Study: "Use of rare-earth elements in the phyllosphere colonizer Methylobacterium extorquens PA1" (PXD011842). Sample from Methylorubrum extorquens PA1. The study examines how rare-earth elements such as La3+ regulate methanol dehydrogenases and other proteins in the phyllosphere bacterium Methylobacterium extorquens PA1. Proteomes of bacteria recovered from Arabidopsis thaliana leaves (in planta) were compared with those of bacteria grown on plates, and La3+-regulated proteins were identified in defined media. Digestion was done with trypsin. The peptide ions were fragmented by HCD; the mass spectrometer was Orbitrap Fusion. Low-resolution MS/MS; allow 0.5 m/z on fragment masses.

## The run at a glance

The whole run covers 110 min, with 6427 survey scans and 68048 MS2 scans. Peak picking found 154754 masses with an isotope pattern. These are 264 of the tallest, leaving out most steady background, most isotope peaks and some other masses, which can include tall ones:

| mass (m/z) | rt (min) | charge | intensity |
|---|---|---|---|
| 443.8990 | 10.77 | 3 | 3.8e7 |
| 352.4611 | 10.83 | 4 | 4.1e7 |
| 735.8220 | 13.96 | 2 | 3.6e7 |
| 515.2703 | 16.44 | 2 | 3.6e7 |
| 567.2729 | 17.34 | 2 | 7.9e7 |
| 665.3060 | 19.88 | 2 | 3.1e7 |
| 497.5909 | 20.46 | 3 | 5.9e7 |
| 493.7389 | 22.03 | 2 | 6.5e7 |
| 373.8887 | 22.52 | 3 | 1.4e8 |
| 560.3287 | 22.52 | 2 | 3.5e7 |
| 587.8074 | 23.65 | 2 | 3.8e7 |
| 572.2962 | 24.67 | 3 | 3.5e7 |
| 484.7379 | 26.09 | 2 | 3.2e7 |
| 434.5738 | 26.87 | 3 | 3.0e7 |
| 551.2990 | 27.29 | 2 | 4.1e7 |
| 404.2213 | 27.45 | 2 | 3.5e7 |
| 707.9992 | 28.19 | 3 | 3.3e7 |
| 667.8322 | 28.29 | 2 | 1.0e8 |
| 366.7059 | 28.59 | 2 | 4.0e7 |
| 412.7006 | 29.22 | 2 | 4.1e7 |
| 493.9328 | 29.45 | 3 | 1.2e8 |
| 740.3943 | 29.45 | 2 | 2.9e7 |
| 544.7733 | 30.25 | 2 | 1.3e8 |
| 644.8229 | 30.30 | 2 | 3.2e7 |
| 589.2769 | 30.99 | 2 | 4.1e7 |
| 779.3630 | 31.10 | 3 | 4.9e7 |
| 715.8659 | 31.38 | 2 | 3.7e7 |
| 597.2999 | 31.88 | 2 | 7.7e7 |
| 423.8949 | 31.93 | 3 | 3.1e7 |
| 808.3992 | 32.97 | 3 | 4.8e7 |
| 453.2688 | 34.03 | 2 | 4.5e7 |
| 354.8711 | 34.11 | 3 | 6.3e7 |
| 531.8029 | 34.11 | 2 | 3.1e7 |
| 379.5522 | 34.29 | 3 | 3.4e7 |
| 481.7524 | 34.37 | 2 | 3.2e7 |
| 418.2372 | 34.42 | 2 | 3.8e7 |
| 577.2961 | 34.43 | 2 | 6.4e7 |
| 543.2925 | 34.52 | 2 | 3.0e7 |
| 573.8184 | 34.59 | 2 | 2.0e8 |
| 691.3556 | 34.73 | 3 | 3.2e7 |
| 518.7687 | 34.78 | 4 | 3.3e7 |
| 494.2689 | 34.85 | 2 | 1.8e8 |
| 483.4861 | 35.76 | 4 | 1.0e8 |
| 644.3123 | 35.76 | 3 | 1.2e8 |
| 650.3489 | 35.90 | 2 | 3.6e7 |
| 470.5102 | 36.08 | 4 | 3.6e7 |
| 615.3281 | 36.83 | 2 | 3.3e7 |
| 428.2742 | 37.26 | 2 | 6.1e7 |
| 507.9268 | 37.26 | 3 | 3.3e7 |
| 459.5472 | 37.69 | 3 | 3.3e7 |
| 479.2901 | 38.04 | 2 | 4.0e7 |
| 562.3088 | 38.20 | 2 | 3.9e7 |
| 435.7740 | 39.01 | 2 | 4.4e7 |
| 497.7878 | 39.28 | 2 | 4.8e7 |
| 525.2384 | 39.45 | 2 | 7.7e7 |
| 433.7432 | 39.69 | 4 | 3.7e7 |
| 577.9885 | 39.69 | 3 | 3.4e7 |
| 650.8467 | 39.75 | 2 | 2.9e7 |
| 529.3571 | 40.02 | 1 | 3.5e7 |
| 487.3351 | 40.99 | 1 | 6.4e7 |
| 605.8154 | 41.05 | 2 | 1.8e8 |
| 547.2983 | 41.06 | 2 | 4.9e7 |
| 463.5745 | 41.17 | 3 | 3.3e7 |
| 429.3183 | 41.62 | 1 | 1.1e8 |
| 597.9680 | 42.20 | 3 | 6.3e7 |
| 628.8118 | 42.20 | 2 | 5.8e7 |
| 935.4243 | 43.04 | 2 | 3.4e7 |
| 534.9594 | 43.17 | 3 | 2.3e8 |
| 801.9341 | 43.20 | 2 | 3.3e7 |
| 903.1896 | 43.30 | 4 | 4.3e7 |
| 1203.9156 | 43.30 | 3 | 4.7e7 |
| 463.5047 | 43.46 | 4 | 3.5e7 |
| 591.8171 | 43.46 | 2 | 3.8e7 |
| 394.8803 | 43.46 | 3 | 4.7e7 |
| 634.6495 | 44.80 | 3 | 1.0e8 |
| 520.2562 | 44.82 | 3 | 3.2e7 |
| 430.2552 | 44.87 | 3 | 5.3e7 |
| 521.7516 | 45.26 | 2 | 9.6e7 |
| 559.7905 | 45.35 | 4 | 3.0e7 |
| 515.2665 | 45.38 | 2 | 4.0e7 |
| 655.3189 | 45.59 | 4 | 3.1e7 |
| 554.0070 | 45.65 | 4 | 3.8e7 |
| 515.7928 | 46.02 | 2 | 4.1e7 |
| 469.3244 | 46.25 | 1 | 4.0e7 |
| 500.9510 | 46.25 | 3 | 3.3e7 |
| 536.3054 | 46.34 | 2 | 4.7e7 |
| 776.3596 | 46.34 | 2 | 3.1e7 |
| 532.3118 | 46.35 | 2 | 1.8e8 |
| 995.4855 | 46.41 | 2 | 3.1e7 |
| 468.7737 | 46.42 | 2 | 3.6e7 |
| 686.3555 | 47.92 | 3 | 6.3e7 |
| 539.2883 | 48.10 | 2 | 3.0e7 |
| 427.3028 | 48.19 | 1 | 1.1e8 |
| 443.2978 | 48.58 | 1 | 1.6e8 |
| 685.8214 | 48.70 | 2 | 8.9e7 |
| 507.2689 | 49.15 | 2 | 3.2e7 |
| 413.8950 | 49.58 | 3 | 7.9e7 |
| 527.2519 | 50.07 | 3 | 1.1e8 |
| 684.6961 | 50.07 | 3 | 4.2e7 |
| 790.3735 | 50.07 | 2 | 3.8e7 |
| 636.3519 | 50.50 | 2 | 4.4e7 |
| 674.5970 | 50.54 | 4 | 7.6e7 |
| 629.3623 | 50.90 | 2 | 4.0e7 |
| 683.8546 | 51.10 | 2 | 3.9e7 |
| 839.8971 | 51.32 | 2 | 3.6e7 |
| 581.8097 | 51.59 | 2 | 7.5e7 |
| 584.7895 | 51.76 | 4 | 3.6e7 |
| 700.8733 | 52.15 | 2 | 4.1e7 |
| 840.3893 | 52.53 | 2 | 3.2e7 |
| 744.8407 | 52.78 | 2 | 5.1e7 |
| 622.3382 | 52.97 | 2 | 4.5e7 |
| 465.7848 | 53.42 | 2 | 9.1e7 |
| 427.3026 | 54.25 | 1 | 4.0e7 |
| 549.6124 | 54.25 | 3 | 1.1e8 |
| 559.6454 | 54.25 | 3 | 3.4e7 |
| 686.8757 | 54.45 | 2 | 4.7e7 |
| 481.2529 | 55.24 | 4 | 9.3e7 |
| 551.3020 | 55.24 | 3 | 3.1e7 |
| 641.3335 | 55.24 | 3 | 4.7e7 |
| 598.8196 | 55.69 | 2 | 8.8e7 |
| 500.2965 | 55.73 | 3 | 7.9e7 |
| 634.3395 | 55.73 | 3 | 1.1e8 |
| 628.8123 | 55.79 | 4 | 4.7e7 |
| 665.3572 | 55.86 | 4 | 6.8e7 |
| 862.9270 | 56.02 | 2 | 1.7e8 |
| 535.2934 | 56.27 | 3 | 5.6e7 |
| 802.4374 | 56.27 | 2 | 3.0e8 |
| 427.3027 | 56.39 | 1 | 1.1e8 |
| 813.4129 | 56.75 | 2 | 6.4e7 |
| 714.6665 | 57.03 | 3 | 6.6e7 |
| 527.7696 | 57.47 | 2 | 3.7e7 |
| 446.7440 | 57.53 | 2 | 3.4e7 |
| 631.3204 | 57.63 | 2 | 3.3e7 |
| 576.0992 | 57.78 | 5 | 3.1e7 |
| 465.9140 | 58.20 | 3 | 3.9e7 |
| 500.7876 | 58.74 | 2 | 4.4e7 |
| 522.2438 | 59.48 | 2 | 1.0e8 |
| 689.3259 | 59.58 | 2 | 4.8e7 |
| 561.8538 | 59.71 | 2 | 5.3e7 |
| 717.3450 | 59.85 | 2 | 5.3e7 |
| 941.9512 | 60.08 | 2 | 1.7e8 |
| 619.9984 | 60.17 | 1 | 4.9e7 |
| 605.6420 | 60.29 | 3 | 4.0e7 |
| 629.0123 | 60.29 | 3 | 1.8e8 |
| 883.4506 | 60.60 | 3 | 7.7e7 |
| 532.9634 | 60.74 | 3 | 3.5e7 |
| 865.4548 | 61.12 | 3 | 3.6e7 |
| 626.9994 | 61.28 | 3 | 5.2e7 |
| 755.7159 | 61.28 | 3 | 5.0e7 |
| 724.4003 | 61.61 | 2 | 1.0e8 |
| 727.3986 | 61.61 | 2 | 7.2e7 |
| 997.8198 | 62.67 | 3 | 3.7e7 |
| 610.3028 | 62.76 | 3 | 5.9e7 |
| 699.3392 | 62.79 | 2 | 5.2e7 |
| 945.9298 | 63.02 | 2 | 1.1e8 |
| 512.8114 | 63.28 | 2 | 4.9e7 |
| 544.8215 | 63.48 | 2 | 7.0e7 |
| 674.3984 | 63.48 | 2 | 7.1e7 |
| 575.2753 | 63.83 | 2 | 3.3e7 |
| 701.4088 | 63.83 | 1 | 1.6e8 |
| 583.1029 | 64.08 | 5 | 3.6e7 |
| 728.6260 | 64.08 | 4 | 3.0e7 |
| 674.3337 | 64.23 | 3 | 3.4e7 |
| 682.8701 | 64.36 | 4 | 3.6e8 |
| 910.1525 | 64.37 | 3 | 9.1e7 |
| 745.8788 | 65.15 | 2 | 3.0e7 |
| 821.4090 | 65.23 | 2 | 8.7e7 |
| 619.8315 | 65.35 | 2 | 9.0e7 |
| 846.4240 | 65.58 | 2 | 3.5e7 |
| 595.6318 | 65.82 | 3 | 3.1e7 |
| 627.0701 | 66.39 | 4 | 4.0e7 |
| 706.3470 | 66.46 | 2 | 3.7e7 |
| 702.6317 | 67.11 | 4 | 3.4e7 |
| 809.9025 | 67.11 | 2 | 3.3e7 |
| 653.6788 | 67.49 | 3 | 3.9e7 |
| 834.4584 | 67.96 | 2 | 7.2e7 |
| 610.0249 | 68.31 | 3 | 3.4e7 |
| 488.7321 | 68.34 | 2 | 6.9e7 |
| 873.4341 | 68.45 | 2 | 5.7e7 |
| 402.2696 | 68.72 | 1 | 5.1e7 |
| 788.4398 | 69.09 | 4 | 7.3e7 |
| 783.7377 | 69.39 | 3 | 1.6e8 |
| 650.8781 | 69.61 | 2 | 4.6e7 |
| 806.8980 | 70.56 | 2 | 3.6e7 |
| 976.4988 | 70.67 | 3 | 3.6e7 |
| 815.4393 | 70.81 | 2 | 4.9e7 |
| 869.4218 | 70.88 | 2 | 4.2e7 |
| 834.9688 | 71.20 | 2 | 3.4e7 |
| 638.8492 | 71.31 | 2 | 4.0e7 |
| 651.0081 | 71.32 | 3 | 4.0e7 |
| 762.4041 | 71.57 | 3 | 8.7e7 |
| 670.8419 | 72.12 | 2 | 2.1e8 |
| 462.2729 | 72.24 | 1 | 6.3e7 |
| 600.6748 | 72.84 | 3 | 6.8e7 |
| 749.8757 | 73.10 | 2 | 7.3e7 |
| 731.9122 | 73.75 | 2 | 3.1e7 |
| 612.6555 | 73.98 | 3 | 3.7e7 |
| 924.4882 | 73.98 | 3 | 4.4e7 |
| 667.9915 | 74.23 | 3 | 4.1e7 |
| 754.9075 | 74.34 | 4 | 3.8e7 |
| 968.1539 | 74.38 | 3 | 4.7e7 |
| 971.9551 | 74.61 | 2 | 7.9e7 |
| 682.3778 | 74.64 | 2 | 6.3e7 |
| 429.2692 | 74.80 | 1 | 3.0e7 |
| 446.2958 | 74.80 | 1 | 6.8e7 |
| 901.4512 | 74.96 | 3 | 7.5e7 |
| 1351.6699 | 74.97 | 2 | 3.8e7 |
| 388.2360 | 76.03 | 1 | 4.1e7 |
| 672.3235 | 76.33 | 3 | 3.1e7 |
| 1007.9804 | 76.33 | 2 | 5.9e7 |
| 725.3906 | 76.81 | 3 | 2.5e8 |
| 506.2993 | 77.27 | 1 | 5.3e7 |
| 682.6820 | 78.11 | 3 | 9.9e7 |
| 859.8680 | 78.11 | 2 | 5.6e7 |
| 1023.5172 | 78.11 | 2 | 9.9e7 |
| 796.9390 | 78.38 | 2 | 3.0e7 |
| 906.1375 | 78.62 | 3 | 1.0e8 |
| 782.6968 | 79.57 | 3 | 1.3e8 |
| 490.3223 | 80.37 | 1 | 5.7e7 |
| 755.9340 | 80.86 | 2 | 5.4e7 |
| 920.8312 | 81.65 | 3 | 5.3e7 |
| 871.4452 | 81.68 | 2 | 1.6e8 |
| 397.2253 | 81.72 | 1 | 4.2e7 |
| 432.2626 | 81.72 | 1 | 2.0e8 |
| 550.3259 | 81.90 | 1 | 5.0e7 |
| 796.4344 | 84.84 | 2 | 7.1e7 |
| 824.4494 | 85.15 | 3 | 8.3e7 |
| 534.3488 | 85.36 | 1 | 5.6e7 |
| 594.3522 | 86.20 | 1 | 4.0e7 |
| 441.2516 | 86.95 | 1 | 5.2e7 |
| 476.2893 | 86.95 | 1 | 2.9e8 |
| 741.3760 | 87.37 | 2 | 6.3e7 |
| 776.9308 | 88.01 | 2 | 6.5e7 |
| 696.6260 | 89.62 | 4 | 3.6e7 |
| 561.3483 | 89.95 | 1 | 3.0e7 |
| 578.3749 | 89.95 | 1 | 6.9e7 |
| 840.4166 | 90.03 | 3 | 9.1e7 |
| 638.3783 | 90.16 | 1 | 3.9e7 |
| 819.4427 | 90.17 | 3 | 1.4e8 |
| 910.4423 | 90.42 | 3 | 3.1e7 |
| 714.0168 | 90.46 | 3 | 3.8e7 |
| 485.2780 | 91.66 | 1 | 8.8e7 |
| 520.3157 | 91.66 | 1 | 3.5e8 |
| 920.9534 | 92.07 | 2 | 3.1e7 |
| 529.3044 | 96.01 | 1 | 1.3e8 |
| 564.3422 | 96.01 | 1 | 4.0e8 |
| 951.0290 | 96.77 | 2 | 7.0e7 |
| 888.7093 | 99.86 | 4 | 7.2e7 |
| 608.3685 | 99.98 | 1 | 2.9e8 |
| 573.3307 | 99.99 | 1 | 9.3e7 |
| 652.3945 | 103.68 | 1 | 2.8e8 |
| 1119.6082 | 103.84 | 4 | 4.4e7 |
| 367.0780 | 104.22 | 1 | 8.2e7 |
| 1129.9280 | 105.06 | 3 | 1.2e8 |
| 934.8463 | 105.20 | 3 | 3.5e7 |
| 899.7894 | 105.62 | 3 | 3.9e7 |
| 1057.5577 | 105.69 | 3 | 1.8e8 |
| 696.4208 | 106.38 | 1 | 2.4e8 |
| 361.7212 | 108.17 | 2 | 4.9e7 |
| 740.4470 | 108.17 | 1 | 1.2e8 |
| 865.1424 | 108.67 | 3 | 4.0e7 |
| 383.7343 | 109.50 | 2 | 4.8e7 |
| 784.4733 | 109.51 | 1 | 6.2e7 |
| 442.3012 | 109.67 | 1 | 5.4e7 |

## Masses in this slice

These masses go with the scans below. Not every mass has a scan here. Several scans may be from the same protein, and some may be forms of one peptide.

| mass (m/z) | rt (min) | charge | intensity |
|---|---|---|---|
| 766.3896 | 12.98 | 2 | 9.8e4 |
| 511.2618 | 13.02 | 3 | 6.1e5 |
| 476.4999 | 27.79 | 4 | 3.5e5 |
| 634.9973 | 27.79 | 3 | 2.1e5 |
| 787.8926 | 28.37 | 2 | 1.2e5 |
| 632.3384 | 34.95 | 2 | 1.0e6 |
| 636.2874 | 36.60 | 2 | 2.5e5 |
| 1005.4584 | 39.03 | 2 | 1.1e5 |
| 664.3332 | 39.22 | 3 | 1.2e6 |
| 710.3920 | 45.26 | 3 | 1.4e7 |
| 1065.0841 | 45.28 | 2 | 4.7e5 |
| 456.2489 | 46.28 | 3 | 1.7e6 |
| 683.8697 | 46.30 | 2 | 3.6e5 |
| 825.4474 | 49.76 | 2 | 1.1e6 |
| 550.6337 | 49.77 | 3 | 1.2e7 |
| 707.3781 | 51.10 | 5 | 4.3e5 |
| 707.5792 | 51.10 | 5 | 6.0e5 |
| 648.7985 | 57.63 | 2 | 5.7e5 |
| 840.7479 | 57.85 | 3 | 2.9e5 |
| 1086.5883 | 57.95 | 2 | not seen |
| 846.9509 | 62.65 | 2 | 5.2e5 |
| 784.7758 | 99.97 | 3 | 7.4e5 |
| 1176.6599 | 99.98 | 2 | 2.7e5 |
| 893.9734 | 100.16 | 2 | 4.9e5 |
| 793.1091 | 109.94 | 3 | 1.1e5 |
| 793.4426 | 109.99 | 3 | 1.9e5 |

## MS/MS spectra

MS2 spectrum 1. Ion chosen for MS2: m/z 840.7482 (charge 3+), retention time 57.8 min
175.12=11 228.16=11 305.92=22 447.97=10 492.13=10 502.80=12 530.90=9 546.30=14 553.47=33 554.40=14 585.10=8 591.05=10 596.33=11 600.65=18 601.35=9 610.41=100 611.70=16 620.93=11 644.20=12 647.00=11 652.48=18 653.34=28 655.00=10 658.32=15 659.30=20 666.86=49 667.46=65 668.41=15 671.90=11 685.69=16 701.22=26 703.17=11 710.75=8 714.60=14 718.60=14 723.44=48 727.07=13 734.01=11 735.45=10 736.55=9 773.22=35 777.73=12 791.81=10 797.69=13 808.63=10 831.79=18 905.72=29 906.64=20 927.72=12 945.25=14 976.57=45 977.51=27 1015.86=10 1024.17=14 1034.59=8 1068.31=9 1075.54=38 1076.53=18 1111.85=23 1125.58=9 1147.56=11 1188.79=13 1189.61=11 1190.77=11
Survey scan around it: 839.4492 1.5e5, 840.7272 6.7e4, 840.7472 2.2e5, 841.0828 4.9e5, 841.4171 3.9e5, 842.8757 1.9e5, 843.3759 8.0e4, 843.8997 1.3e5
Interpretation: GAVASSVGHDSHNLIVAGLNEADMR
Assignment confidence: 99%
Protein: Adenine deaminase (ade, A0AAX3WAQ3, Methylorubrum extorquens)
Fragment ions:
175.12 → y1
228.16 → b3
492.13 → y4
553.47 → b12²⁺
596.33 → b19³⁺
601.35 → b13-H2O²⁺ or a8
610.41 → b13²⁺
666.86 → b14²⁺
714.60 → b15-H2O²⁺
723.44 → b15²⁺
735.45 → y6
773.22 → b16²⁺
808.63 → b17²⁺
976.57 → y9
977.51 → y9 iso1
1068.31 → y20²⁺
1075.54 → y10
1076.53 → y10 iso1
1111.85 → y21²⁺
1188.79 → y11
1189.61 → y11 iso1

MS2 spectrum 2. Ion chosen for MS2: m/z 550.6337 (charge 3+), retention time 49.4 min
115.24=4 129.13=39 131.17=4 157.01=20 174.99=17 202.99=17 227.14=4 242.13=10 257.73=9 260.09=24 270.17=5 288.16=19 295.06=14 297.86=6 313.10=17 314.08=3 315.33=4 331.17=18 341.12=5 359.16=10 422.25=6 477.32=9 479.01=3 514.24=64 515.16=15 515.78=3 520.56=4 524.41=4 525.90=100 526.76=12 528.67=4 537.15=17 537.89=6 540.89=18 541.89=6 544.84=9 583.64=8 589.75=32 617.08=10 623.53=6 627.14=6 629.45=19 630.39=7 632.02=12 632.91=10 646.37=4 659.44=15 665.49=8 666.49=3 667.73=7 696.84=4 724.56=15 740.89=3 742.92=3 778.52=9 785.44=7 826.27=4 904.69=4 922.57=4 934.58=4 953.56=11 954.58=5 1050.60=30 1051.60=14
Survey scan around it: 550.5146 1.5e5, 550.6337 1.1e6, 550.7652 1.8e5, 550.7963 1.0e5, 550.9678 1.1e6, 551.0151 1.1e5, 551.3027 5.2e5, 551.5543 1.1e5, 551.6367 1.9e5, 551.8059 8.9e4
Interpretation: SDGVIKPPAGVDPEIR
Assignment confidence: 99%
Protein: Serine/threonine protein kinase (KEC54_05000, A0AAX3WHY4, Methylorubrum extorquens)
Fragment ions:
157.01 → y1-H2O
174.99 → y1 or a2
202.99 → b2
242.13 → b3-H2O
257.73 → y4²⁺
260.09 → b3
270.17 → y2-H2O
288.16 → y2
315.33 → y5²⁺
331.17 → a4
341.12 → b4-H2O
359.16 → b4
477.32 → y9²⁺
514.24 → y4
515.16 → y4 iso1
525.90 → y10²⁺
544.84 → prec-H2O³⁺
589.75 → y11²⁺
629.45 → y5
630.39 → y5 iso1
646.37 → y12²⁺
724.56 → y14²⁺
785.44 → y7
922.57 → b10
953.56 → y9
954.58 → y9 iso1
1050.60 → y10
1051.60 → y10 iso1

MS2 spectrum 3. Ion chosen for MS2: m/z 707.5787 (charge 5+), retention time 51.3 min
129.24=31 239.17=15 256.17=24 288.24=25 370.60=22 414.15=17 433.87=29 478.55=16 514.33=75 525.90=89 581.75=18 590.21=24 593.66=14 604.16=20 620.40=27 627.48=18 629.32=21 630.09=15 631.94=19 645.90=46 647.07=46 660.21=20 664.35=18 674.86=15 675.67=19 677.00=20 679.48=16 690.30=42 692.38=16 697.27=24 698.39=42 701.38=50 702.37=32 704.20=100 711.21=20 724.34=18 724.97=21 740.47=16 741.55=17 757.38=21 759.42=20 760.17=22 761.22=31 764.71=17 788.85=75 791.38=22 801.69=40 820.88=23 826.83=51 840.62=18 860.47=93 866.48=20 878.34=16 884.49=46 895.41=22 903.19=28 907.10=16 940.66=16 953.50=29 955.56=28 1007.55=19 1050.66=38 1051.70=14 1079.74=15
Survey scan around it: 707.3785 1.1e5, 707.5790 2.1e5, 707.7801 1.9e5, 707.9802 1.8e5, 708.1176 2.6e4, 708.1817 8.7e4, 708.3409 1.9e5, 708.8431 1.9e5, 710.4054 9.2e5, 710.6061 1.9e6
Interpretation: VRPESGNSGATLSEKLEKSDGVIKPPAGVDPEIR selected as M+1
Assignment confidence: 99%
Protein: Serine/threonine protein kinase (KEC54_05000, A0AAX3WHY4, Methylorubrum extorquens)
Fragment ions:
239.17 → b2-NH3
256.17 → b2
288.24 → y2
414.15 → b8²⁺
478.55 → b10²⁺
514.33 → y4
525.90 → y10²⁺
593.66 → y17³⁺
629.32 → y5
704.20 → prec-H2O⁵⁺
740.47 → b7
757.38 → b15²⁺
788.85 → y22³⁺
826.83 → y23³⁺
860.47 → y24³⁺
866.48 → b9-H2O
884.49 → b9
903.19 → y26³⁺
953.50 → y9
955.56 → b10
1007.55 → b30³⁺
1050.66 → y10
1051.70 → y10 iso1

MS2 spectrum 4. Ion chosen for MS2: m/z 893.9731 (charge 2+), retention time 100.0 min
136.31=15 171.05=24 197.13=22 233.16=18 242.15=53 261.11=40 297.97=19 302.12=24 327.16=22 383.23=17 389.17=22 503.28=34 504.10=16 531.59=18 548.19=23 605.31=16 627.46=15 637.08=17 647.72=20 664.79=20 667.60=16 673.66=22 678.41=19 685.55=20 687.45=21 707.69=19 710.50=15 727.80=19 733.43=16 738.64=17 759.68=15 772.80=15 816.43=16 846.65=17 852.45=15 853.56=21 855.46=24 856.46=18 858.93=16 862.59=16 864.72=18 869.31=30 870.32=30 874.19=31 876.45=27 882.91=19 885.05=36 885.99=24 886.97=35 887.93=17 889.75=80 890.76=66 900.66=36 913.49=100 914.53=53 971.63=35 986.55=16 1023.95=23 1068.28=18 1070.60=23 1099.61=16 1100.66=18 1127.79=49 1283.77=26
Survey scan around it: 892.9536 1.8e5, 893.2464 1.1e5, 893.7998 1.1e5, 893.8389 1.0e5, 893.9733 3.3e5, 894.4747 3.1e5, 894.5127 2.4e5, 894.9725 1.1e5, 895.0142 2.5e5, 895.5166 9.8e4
Interpretation: IGALFDAWPEAIGLGEK
Assignment confidence: 90%
Protein: Adenine deaminase (ade, A0AAX3WAQ3, Methylorubrum extorquens)
Fragment ions:
171.05 → b2
242.15 → b3
327.16 → a4
503.28 → y5
687.45 → y7
816.43 → y8
885.05 → prec-H2O²⁺
913.49 → y9
914.53 → y9 iso1
971.63 → b9
1099.61 → y10
1100.66 → b10

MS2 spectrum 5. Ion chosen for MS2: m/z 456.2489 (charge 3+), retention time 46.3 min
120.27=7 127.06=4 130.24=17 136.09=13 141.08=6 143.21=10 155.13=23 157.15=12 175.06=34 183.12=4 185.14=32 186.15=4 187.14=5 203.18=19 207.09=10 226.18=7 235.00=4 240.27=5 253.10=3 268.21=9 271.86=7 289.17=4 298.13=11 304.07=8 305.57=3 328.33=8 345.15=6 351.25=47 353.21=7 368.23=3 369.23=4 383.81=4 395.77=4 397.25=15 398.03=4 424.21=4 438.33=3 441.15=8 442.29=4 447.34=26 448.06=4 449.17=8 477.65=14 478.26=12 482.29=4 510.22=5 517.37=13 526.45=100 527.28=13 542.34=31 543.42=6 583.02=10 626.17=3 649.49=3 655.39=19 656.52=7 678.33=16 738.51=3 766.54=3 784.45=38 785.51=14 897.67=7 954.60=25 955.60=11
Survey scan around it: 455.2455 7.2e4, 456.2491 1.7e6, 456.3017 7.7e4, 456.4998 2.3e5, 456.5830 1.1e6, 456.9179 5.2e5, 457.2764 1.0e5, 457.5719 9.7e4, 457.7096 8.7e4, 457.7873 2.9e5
Interpretation: TTLPGIELTHER
Assignment confidence: 99%
Protein: Adenine deaminase (ade, A0AAX3WAQ3, Methylorubrum extorquens)
Fragment ions:
157.15 → y1-H2O
175.06 → y1
185.14 → b2-H2O
203.18 → b2
304.07 → y2
328.33 → y5²⁺
351.25 → y9³⁺
424.21 → y3-NH3
449.17 → y7²⁺
477.65 → y8²⁺
517.37 → y9-H2O²⁺
526.45 → y9²⁺
542.34 → y4
543.42 → y4 iso1
583.02 → y10²⁺
655.39 → y5
656.52 → y5 iso1
784.45 → y6
785.51 → y6 iso1
897.67 → y7
954.60 → y8
955.60 → y8 iso1

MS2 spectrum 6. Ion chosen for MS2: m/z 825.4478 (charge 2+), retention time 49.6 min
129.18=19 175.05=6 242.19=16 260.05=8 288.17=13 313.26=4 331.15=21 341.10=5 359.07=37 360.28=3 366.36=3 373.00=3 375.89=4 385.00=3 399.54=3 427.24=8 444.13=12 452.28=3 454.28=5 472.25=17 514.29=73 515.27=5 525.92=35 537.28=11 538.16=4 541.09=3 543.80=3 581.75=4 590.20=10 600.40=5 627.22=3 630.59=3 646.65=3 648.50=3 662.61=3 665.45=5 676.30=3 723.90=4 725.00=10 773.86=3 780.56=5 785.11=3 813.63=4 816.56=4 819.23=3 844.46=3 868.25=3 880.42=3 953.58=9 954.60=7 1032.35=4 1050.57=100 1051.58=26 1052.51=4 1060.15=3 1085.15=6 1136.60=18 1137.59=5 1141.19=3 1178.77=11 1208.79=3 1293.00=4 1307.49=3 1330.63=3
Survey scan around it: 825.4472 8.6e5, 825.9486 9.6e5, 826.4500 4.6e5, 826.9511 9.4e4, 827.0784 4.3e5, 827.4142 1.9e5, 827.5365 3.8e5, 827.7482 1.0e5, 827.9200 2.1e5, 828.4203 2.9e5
The same neutral mass as scan 2, in a different charge state and at about the same time. The peaks in common include scan 2's b3, b4, y2, y4, y9, y10, y10²⁺ and y11²⁺.
Interpretation: SDGVIKPPAGVDPEIR
Assignment confidence: 99%
Protein: Serine/threonine protein kinase (KEC54_05000, A0AAX3WHY4, Methylorubrum extorquens)
Fragment ions:
242.19 → b3-H2O
260.05 → b3
288.17 → y2
331.15 → a4
341.10 → b4-H2O
359.07 → b4
444.13 → a5
454.28 → b5-H2O
472.25 → b5
514.29 → y4
515.27 → y4 iso1
525.92 → y10²⁺
590.20 → y11²⁺
600.40 → b6
816.56 → prec-H2O²⁺
953.58 → y9
954.60 → y9 iso1
1050.57 → y10
1051.58 → y10 iso1
1136.60 → b12
1137.59 → b12 iso1
1178.77 → y11

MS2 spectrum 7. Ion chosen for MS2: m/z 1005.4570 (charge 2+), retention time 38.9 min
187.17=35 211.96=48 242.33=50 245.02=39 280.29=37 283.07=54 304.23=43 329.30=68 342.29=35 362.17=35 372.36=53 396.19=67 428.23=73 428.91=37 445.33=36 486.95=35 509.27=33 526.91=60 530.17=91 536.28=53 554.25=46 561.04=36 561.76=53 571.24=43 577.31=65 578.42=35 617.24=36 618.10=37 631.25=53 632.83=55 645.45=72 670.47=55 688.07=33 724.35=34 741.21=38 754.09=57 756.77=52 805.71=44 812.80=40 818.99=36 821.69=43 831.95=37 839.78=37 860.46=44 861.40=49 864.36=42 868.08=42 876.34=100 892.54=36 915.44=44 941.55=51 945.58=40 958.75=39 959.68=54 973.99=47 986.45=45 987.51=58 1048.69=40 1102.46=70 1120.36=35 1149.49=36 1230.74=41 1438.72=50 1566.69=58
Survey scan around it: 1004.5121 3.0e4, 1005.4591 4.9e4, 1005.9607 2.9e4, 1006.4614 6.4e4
Interpretation: GATIAGTSTTTGDGGMTPEER
Assignment confidence: 45%
Runners-up: GATLAGTSTTTGDGGMTPEER, probability 45%
I/L variants: identical fragment masses.
Protein: FMN-binding glutamate synthase family protein (KEC54_09495, A0AAX3WJK2, Methylorubrum extorquens)
Fragment ions (best match):
304.23 → y2
396.19 → b5-H2O
530.17 → y4
554.25 → b7-H2O
631.25 → y5
861.40 → b10
876.34 → y8
941.55 → y19²⁺
1149.49 → y11
1438.72 → y14

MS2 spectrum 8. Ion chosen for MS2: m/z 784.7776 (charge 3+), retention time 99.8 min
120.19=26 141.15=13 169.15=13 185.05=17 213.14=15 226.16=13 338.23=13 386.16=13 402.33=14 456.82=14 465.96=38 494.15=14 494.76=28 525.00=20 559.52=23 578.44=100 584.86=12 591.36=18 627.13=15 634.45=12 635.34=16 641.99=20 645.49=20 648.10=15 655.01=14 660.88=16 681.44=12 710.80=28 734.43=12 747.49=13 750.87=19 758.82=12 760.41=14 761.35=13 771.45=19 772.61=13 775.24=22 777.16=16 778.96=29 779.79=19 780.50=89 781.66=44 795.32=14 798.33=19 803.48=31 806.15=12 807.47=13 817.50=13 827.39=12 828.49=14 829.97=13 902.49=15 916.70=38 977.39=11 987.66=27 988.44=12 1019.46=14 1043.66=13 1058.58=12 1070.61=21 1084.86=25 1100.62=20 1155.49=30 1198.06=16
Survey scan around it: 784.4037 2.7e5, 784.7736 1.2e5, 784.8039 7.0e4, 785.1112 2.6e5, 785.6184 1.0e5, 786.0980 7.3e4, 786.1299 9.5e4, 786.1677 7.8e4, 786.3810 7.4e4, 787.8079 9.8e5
Interpretation: LPDPVPALIPALPAGPC[Carbamidomethyl]TVNAIR
Assignment confidence: 90%
Protein: Adenine deaminase (ade, A0AAX3WAQ3, Methylorubrum extorquens)
Fragment ions:
465.96 → y8²⁺
578.44 → y11²⁺
635.34 → y12²⁺
648.10 → b13²⁺
778.96 → prec-H2O³⁺
803.48 → b8
916.70 → b9
987.66 → y9
1058.58 → y10
1084.86 → b11
1155.49 → y11

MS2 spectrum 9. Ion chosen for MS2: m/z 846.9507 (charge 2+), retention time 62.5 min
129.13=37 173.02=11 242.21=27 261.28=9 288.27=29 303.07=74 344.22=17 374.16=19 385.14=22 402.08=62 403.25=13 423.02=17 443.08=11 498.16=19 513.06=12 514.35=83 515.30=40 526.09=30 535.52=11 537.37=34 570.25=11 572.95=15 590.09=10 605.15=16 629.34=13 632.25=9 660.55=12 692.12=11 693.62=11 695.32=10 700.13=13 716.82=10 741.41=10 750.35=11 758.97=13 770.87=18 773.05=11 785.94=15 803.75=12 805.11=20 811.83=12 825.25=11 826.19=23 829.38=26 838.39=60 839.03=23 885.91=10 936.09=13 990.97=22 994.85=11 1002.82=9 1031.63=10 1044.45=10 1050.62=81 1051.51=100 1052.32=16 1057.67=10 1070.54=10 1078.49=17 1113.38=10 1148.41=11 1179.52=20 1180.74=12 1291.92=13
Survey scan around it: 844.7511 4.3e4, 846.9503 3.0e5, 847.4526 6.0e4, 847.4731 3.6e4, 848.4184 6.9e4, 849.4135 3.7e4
Interpretation: [Carbamyl]-SDGVIKPPAGVDPEIR
Assignment confidence: 40%
Protein: Serine/threonine protein kinase (KEC54_05000, A0AAX3WHY4, Methylorubrum extorquens), if the peptide is right
Fragment ions:
288.27 → y2
303.07 → b3
374.16 → a4
402.08 → b4
403.25 → b4 iso1
514.35 → y4
526.09 → y10²⁺
590.09 → y11²⁺
629.34 → y5
838.39 → prec-H2O²⁺
1050.62 → y10
1179.52 → b12
1291.92 → y12

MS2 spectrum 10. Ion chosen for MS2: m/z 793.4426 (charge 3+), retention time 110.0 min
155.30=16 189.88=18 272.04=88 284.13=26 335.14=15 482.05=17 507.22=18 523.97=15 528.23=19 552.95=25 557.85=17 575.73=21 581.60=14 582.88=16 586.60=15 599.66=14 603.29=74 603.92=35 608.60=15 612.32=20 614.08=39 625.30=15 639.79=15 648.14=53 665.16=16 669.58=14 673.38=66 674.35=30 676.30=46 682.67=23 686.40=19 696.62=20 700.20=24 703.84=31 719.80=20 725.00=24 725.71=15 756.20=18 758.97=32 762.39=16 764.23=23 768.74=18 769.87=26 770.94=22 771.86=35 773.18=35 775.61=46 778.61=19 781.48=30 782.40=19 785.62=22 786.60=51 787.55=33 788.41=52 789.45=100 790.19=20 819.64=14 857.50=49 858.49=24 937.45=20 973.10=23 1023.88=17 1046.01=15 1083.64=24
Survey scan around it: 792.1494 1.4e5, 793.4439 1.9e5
Interpretation: VLALGADAVAIGTAALIALGDNDPR selected as M+1
Assignment confidence: 90%
Protein: FMN-binding glutamate synthase family protein (KEC54_09495, A0AAX3WJK2, Methylorubrum extorquens)
Fragment ions:
272.04 → y2
284.13 → b3
612.32 → b14²⁺ or a7
648.14 → b15²⁺
673.38 → y6
674.35 → y6 iso1
786.60 → y7
787.55 → y7 iso1
857.50 → y8
858.49 → y8 iso1
1083.64 → y10

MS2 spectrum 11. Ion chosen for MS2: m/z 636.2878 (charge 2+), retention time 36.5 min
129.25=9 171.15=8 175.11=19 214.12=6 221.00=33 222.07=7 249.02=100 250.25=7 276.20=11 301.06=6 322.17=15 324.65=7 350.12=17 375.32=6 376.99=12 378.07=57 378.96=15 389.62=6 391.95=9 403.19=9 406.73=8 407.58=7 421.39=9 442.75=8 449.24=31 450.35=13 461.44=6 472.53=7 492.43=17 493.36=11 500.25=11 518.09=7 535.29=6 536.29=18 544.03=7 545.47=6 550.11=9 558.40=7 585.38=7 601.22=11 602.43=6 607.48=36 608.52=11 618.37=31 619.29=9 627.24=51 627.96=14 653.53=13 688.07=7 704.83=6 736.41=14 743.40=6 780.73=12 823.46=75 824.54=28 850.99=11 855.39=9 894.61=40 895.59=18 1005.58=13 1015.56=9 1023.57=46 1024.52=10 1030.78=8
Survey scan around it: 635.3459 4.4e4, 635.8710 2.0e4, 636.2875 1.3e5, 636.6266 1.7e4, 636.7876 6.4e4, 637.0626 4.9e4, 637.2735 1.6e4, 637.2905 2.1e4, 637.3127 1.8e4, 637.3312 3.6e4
Interpretation: [Gln->pyro-Glu]-QHEASEDAVFR
Assignment confidence: 99%
Protein: DNA-binding response regulator (BK022_18935, A0A1S1P1B5, Methylorubrum extorquens)
Fragment ions:
175.11 → y1
221.00 → a2
249.02 → b2
322.17 → y2
350.12 → a3
378.07 → b3
378.96 → b3 iso1
403.19 → y3-H2O or y7-H2O²⁺
421.39 → y3
449.24 → b4
450.35 → b4 iso1
492.43 → y4
536.29 → b5
607.48 → y5
608.52 → y5 iso1
627.24 → prec-H2O²⁺
736.41 → y6
823.46 → y7
824.54 → y7 iso1
894.61 → y8
895.59 → y8 iso1
1005.58 → y9-H2O
1023.57 → y9
1024.52 → y9 iso1

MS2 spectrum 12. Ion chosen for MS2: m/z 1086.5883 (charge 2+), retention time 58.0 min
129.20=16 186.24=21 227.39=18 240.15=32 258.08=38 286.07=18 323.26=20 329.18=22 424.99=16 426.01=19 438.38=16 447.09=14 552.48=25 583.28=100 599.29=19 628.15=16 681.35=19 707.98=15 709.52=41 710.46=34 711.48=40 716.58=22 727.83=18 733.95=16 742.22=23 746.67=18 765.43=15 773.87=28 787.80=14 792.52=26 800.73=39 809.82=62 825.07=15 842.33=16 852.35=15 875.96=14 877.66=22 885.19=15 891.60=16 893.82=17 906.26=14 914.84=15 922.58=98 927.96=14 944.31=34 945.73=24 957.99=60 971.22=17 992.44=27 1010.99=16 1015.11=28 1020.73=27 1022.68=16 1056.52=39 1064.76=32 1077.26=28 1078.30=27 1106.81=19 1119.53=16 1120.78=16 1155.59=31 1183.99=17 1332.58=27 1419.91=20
Interpretation: [Carbamyl]-TIAPEPTPNSTPVIKPPGNAK
Assignment confidence: 35%
Protein: Serine/threonine protein kinase (KEC54_05000, A0AAX3WHY4, Methylorubrum extorquens), if the peptide is right
Fragment ions:
129.20 → y1-H2O
240.15 → b2-H2O
258.08 → b2
329.18 → b3
426.01 → b4
583.28 → y6
711.48 → y7
809.82 → y16²⁺
922.58 → y18²⁺
957.99 → y19²⁺
1020.73 → y10
1419.91 → y14

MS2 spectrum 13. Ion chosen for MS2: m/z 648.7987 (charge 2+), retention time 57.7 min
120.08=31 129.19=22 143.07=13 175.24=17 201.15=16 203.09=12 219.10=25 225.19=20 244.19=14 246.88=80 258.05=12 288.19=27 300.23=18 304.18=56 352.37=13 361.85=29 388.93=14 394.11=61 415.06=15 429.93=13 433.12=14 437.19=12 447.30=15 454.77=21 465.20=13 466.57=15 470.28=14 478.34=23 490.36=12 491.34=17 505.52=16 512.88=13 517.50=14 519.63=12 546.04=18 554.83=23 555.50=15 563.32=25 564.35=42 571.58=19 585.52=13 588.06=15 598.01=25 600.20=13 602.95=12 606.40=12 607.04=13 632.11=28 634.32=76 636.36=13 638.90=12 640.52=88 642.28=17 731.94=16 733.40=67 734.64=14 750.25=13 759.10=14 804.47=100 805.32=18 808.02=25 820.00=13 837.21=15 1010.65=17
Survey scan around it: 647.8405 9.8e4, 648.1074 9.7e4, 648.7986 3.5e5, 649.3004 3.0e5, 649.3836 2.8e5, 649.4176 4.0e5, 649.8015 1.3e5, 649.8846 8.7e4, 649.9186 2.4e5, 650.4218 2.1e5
Interpretation: MDFVAVASGDER
Assignment confidence: 99%
Protein: Adenine deaminase (ade, A0AAX3WAQ3, Methylorubrum extorquens)
Fragment ions:
120.08 → imm. F
175.24 → y1
219.10 → a2
304.18 → y2
394.11 → b3
465.20 → a4
563.32 → y5
564.35 → b5
634.32 → y6
733.40 → y7
804.47 → y8
805.32 → y8 iso1

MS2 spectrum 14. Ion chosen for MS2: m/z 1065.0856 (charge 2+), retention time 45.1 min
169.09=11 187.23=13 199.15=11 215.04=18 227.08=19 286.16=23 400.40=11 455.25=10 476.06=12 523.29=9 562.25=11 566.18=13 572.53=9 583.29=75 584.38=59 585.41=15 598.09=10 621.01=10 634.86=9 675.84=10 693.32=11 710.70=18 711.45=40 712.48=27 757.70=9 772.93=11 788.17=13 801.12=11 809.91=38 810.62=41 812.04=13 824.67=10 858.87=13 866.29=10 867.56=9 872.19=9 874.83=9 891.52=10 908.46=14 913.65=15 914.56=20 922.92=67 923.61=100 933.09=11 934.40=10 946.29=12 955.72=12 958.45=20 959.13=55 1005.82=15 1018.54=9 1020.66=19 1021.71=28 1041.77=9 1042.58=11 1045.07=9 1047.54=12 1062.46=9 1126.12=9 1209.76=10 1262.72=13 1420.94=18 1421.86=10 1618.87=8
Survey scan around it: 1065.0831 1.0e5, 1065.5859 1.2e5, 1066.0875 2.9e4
Interpretation: TIAPEPTPNSTPVIKPPGNAK
Assignment confidence: 90%
Protein: Serine/threonine protein kinase (KEC54_05000, A0AAX3WHY4, Methylorubrum extorquens)
Fragment ions:
187.23 → a2
215.04 → b2
286.16 → b3
583.29 → y6
693.32 → y7-H2O or b7-NH3
710.70 → y14²⁺ or b7
711.45 → y7
809.91 → y16²⁺
824.67 → y8
922.92 → y18²⁺
923.61 → y9
1020.66 → y10

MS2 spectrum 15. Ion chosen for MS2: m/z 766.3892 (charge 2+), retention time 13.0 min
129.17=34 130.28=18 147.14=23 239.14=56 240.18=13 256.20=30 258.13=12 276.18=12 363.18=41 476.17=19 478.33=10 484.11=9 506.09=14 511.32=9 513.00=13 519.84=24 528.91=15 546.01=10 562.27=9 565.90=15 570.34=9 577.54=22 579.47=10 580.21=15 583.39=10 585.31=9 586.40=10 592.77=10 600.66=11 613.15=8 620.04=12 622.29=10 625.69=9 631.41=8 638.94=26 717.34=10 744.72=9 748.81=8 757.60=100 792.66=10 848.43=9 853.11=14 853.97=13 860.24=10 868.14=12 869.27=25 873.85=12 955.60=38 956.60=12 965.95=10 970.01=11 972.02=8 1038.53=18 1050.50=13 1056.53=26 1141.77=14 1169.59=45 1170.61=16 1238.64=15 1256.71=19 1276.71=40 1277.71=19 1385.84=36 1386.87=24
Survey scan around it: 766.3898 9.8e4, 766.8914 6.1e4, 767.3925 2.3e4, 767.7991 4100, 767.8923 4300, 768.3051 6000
Interpretation: VRPESGNSGATLSEK
Assignment confidence: 99%
Protein: Serine/threonine protein kinase (KEC54_05000, A0AAX3WHY4, Methylorubrum extorquens)
Fragment ions:
129.17 → y1-H2O
147.14 → y1
239.14 → b2-NH3
256.20 → b2
258.13 → y2-H2O
276.18 → y2
363.18 → y3
476.17 → y4
577.54 → y5
631.41 → y6-NH3
638.94 → y13²⁺
757.60 → prec-H2O²⁺
792.66 → y8
955.60 → b10
956.60 → b10 iso1
1038.53 → b11-H2O
1050.50 → y11
1056.53 → b11
1169.59 → b12
1170.61 → b12 iso1
1238.64 → b13-H2O
1256.71 → b13
1276.71 → y13
1277.71 → y13 iso1
1385.84 → b14
1386.87 → b14 iso1

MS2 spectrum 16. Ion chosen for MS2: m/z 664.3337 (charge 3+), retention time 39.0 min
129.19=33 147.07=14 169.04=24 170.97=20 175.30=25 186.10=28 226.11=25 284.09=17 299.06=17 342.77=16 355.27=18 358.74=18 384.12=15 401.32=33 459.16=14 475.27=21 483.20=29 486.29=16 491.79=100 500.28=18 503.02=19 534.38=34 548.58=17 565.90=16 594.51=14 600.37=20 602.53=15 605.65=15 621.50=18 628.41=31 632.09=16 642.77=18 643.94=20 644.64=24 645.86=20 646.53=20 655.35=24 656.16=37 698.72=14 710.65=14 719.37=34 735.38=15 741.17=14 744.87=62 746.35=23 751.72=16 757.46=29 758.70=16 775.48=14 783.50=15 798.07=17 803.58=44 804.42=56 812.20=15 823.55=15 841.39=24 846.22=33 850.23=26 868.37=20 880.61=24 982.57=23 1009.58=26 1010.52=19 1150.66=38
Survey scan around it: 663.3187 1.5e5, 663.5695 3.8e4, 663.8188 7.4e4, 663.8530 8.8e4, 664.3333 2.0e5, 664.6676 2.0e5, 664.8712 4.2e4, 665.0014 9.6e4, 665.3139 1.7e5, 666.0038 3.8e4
Interpretation: GQDSDPKLPAPQEQVPER
Assignment confidence: 99%
Protein: Serine/threonine protein kinase (KEC54_05000, A0AAX3WHY4, Methylorubrum extorquens)
Fragment ions:
175.30 → y1
186.10 → b2
401.32 → y3
475.27 → a5
491.79 → y8²⁺
500.28 → y4
600.37 → b6
628.41 → y5
744.87 → y13²⁺
746.35 → b14²⁺
757.46 → y6
823.55 → b8-H2O
841.39 → b8
846.22 → y15²⁺
982.57 → y8
1009.58 → b10
1010.52 → b10 iso1
1150.66 → y10

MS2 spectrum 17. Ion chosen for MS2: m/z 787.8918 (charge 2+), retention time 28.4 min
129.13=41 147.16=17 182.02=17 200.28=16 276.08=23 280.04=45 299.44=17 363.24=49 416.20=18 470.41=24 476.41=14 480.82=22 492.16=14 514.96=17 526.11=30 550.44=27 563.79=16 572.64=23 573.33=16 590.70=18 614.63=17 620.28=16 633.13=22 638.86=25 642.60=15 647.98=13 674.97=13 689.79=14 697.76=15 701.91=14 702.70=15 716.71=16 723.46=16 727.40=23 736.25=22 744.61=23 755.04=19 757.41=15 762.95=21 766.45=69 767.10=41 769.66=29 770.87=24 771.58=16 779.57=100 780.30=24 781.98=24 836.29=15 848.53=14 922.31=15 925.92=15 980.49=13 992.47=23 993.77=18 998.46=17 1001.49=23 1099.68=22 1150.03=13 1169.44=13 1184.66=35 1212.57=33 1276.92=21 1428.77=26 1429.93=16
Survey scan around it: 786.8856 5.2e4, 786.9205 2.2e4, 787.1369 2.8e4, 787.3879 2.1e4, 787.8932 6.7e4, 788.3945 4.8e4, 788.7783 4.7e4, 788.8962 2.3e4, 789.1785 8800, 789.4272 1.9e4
Interpretation: [Carbamyl]-VRPESGNSGATLSEK
Assignment confidence: 40%
Protein: Serine/threonine protein kinase (KEC54_05000, A0AAX3WHY4, Methylorubrum extorquens), if the peptide is right
Fragment ions:
129.13 → y1-H2O
147.16 → y1
276.08 → y2
299.44 → b2
363.24 → y3
476.41 → y4
550.44 → b11²⁺
638.86 → y13²⁺
766.45 → b7-NH3
980.49 → b10-H2O
998.46 → b10
1099.68 → b11
1212.57 → b12
1428.77 → b14
1429.93 → b14 iso1

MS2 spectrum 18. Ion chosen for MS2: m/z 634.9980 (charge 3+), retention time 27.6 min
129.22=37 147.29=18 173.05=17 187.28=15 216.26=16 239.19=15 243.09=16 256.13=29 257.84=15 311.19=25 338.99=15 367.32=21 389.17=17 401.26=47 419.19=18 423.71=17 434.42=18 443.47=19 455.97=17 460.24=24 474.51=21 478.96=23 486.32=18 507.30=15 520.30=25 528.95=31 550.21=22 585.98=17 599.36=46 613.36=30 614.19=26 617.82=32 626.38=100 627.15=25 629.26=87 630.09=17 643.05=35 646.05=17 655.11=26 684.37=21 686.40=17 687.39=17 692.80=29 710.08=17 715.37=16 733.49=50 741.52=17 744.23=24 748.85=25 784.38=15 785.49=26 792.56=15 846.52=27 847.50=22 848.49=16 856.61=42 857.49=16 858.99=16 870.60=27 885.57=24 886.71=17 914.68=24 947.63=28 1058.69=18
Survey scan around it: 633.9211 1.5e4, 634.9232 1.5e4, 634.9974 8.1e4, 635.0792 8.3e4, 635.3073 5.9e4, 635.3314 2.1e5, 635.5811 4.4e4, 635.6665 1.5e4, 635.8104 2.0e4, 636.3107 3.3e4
Interpretation: VRPESGN[Deamidated]SGATLSEKLEK
Assignment confidence: 90%
Protein: Serine/threonine protein kinase (KEC54_05000, A0AAX3WHY4, Methylorubrum extorquens)
Fragment ions:
147.29 → y1
239.19 → b2-NH3
256.13 → b2
367.32 → y6²⁺
389.17 → y3
434.42 → b9-H2O²⁺
443.47 → b9²⁺
474.51 → y8²⁺
478.96 → b10²⁺
520.30 → b11-H2O²⁺
585.98 → b12²⁺
626.38 → b6
733.49 → y6
741.52 → b7
846.52 → y7
885.57 → b9
886.71 → b9 iso1
947.63 → y8

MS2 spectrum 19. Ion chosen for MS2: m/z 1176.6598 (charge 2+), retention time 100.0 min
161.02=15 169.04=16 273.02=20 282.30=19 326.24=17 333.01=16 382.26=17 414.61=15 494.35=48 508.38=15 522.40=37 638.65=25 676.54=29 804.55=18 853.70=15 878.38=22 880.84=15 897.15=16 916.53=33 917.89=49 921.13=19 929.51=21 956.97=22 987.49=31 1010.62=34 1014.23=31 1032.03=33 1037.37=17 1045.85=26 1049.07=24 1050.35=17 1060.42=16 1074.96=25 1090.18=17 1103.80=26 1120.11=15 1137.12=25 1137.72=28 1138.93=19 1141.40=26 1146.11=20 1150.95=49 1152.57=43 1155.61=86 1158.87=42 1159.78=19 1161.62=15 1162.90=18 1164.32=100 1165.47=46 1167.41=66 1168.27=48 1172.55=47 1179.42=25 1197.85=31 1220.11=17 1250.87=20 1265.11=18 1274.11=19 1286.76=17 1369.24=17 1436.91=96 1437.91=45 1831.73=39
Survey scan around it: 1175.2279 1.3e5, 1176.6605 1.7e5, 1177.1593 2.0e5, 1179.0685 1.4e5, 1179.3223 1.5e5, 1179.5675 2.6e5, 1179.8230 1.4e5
The same neutral mass as scan 8, at another charge and at about the same time. Shared peaks include that scan's b9, y9 and y11.
Interpretation: LPDPVPALIPALPAGPC[Carbamidomethyl]TVNAIR
Assignment confidence: 90%
Protein: Adenine deaminase (ade, A0AAX3WAQ3, Methylorubrum extorquens)
Fragment ions:
326.24 → b3
494.35 → a5
522.40 → b5
916.53 → b9
987.49 → y9
1014.23 → y20²⁺
1120.11 → y22²⁺
1137.72 → y11-H2O
1155.61 → y11
1167.41 → prec-H2O²⁺
1197.85 → b12
1436.91 → y14
1437.91 → y14 iso1

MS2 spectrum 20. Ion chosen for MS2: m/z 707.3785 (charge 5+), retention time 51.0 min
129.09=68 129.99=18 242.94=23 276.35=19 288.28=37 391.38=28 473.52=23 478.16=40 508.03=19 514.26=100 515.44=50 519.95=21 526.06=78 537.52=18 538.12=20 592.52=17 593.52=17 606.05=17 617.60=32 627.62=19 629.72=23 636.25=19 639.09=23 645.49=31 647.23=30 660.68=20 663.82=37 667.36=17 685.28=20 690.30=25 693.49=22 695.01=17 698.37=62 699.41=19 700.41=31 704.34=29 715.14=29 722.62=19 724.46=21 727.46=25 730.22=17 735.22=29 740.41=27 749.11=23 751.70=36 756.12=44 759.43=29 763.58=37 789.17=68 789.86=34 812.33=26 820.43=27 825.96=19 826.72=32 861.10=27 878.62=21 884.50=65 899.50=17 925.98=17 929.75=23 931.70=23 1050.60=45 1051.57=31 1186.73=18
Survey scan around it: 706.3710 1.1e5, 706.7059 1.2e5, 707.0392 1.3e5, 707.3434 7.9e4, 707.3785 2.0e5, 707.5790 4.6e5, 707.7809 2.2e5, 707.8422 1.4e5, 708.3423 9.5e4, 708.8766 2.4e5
Compared with scan 6, this peptide measures about 1882.98 Da heavier. Shared peaks include that scan's y2, y4, y10 and y10²⁺.
Interpretation: VRPESGNSGATLSEKLEKSDGVIKPPAGVDPEIR
Assignment confidence: 99%
Protein: Serine/threonine protein kinase (KEC54_05000, A0AAX3WHY4, Methylorubrum extorquens)
Fragment ions:
129.09 → b2²⁺
288.28 → y2
478.16 → b10²⁺
514.26 → y4
526.06 → y10²⁺
593.52 → y17³⁺
693.49 → b14²⁺
724.46 → y14²⁺
740.41 → b7
789.17 → y22³⁺
826.72 → y23³⁺
861.10 → b25³⁺
878.62 → b17²⁺
884.50 → b9
1050.60 → y10
1051.57 → y10 iso1

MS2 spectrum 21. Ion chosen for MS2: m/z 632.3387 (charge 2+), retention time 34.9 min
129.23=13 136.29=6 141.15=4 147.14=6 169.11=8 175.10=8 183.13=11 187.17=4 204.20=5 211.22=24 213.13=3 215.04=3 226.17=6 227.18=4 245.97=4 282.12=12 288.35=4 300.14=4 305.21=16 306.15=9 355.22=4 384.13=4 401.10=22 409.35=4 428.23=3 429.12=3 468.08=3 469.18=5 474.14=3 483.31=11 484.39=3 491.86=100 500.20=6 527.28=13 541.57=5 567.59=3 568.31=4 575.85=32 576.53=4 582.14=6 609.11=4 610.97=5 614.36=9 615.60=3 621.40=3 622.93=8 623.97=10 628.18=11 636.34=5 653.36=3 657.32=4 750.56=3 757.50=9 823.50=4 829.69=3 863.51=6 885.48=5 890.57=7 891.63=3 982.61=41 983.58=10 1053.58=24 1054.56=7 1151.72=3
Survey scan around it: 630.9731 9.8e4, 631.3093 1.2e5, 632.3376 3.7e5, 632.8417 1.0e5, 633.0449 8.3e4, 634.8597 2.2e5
Compared with scan 16, this peptide measures about 727.32 Da lighter. The peaks in common include scan 16's y1, y3, y4, y5, y6, y8 and y8²⁺. Moved by the same mass: scan 16's b10 to 282.12 (b3 here).
Interpretation: LPAPQEQVPER
Assignment confidence: 99%
Protein: Serine/threonine protein kinase (KEC54_05000, A0AAX3WHY4, Methylorubrum extorquens)
Fragment ions:
175.10 → y1
183.13 → a2
211.22 → b2
282.12 → b3
384.13 → y3-NH3
401.10 → y3
491.86 → y8²⁺
500.20 → y4
527.28 → y9²⁺
575.85 → y10²⁺
628.18 → y5
636.34 → b6
757.50 → y6
863.51 → b8
885.48 → y7
982.61 → y8
983.58 → y8 iso1
1053.58 → y9
1054.56 → y9 iso1

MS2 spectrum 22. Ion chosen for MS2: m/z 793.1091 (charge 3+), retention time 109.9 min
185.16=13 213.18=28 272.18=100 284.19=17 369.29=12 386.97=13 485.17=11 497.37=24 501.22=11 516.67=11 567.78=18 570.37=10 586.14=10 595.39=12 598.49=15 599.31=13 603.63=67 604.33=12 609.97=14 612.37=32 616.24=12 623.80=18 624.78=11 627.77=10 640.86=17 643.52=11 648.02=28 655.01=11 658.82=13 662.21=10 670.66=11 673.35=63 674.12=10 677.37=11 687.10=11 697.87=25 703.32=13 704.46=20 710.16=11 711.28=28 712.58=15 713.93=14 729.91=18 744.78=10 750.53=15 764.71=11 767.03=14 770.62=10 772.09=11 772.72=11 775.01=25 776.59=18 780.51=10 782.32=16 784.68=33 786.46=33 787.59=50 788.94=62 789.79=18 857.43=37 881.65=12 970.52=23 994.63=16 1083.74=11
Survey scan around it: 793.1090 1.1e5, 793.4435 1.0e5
Interpretation: VLALGADAVAIGTAALIALGDNDPR
Assignment confidence: 99%
Protein: FMN-binding glutamate synthase family protein (KEC54_09495, A0AAX3WJK2, Methylorubrum extorquens)
Fragment ions:
185.16 → a2
213.18 → b2
272.18 → y2
284.19 → b3
369.29 → a4 or y3-H2O
497.37 → a6
501.22 → y4
603.63 → b14-H2O²⁺
612.37 → b14²⁺
616.24 → y5
648.02 → b15²⁺
673.35 → y6
704.46 → b16²⁺
784.68 → y16²⁺
786.46 → y7
857.43 → y8
881.65 → b20²⁺ or b10
970.52 → y9
994.63 → b11

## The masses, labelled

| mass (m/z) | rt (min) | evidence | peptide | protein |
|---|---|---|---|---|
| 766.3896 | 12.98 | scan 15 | VRPESGNSGATLSEK | Serine/threonine protein kinase (A0AAX3WHY4) |
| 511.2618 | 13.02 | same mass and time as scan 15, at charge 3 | VRPESGNSGATLSEK | Serine/threonine protein kinase (A0AAX3WHY4) |
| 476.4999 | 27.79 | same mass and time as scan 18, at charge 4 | VRPESGN[Deamidated]SGATLSEKLEK | Serine/threonine protein kinase (A0AAX3WHY4) |
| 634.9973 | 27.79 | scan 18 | VRPESGN[Deamidated]SGATLSEKLEK | Serine/threonine protein kinase (A0AAX3WHY4) |
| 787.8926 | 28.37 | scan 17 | [Carbamyl]-VRPESGNSGATLSEK (only a guess) | Serine/threonine protein kinase (A0AAX3WHY4), if the peptide is right |
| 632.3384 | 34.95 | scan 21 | LPAPQEQVPER | Serine/threonine protein kinase (A0AAX3WHY4) |
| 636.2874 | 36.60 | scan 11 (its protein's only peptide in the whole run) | [Gln->pyro-Glu]-QHEASEDAVFR | DNA-binding response regulator (A0A1S1P1B5) (rests on one peptide) |
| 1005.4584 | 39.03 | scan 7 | GATIAGTSTTTGDGGMTPEER (I or L uncertain) | FMN-binding glutamate synthase family protein (A0AAX3WJK2) |
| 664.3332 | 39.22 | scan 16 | GQDSDPKLPAPQEQVPER | Serine/threonine protein kinase (A0AAX3WHY4) |
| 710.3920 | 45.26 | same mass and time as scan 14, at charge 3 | TIAPEPTPNSTPVIKPPGNAK | Serine/threonine protein kinase (A0AAX3WHY4) |
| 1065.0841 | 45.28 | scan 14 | TIAPEPTPNSTPVIKPPGNAK | Serine/threonine protein kinase (A0AAX3WHY4) |
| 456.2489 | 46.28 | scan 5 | TTLPGIELTHER | ade |
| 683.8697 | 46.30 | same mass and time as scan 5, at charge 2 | TTLPGIELTHER | ade |
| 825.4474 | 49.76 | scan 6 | SDGVIKPPAGVDPEIR | Serine/threonine protein kinase (A0AAX3WHY4) |
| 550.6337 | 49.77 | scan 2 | SDGVIKPPAGVDPEIR | Serine/threonine protein kinase (A0AAX3WHY4) |
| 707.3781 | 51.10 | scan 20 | VRPESGNSGATLSEKLEKSDGVIKPPAGVDPEIR | Serine/threonine protein kinase (A0AAX3WHY4) |
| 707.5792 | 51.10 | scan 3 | VRPESGNSGATLSEKLEKSDGVIKPPAGVDPEIR selected as M+1 | Serine/threonine protein kinase (A0AAX3WHY4) |
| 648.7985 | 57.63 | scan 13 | MDFVAVASGDER | ade |
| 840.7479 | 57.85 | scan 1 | GAVASSVGHDSHNLIVAGLNEADMR | ade |
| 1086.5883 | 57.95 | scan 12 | [Carbamyl]-TIAPEPTPNSTPVIKPPGNAK (only a guess) | Serine/threonine protein kinase (A0AAX3WHY4), if the peptide is right |
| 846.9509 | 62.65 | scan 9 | [Carbamyl]-SDGVIKPPAGVDPEIR (only a guess) | Serine/threonine protein kinase (A0AAX3WHY4), if the peptide is right |
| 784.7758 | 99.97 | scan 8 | LPDPVPALIPALPAGPC[Carbamidomethyl]TVNAIR | ade |
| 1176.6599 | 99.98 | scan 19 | LPDPVPALIPALPAGPC[Carbamidomethyl]TVNAIR | ade |
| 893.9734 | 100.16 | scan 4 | IGALFDAWPEAIGLGEK | ade |
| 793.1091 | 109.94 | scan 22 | VLALGADAVAIGTAALIALGDNDPR | FMN-binding glutamate synthase family protein (A0AAX3WJK2) |
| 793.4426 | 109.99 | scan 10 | VLALGADAVAIGTAALIALGDNDPR selected as M+1 | FMN-binding glutamate synthase family protein (A0AAX3WJK2) |

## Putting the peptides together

- Scans 1, 4, 5, 8, 13 and 19: 5 peptides of Adenine deaminase (ade, A0AAX3WAQ3, Methylorubrum extorquens). These scans cover residues 174-202, 400-434 and 480-504 of its 601 residues.
- Scans 2, 3, 6, 14, 15, 16, 18, 20 and 21: 7 peptides of Serine/threonine protein kinase (KEC54_05000, A0AAX3WHY4, Methylorubrum extorquens). These scans cover residues 33-105 of its 105 residues. Scans 9, 12 and 17 may belong here too.
- Scans 7, 10 and 22: 2 peptides of FMN-binding glutamate synthase family protein (KEC54_09495, A0AAX3WJK2, Methylorubrum extorquens). These scans cover residues 116-136 and 318-342 of its 447 residues.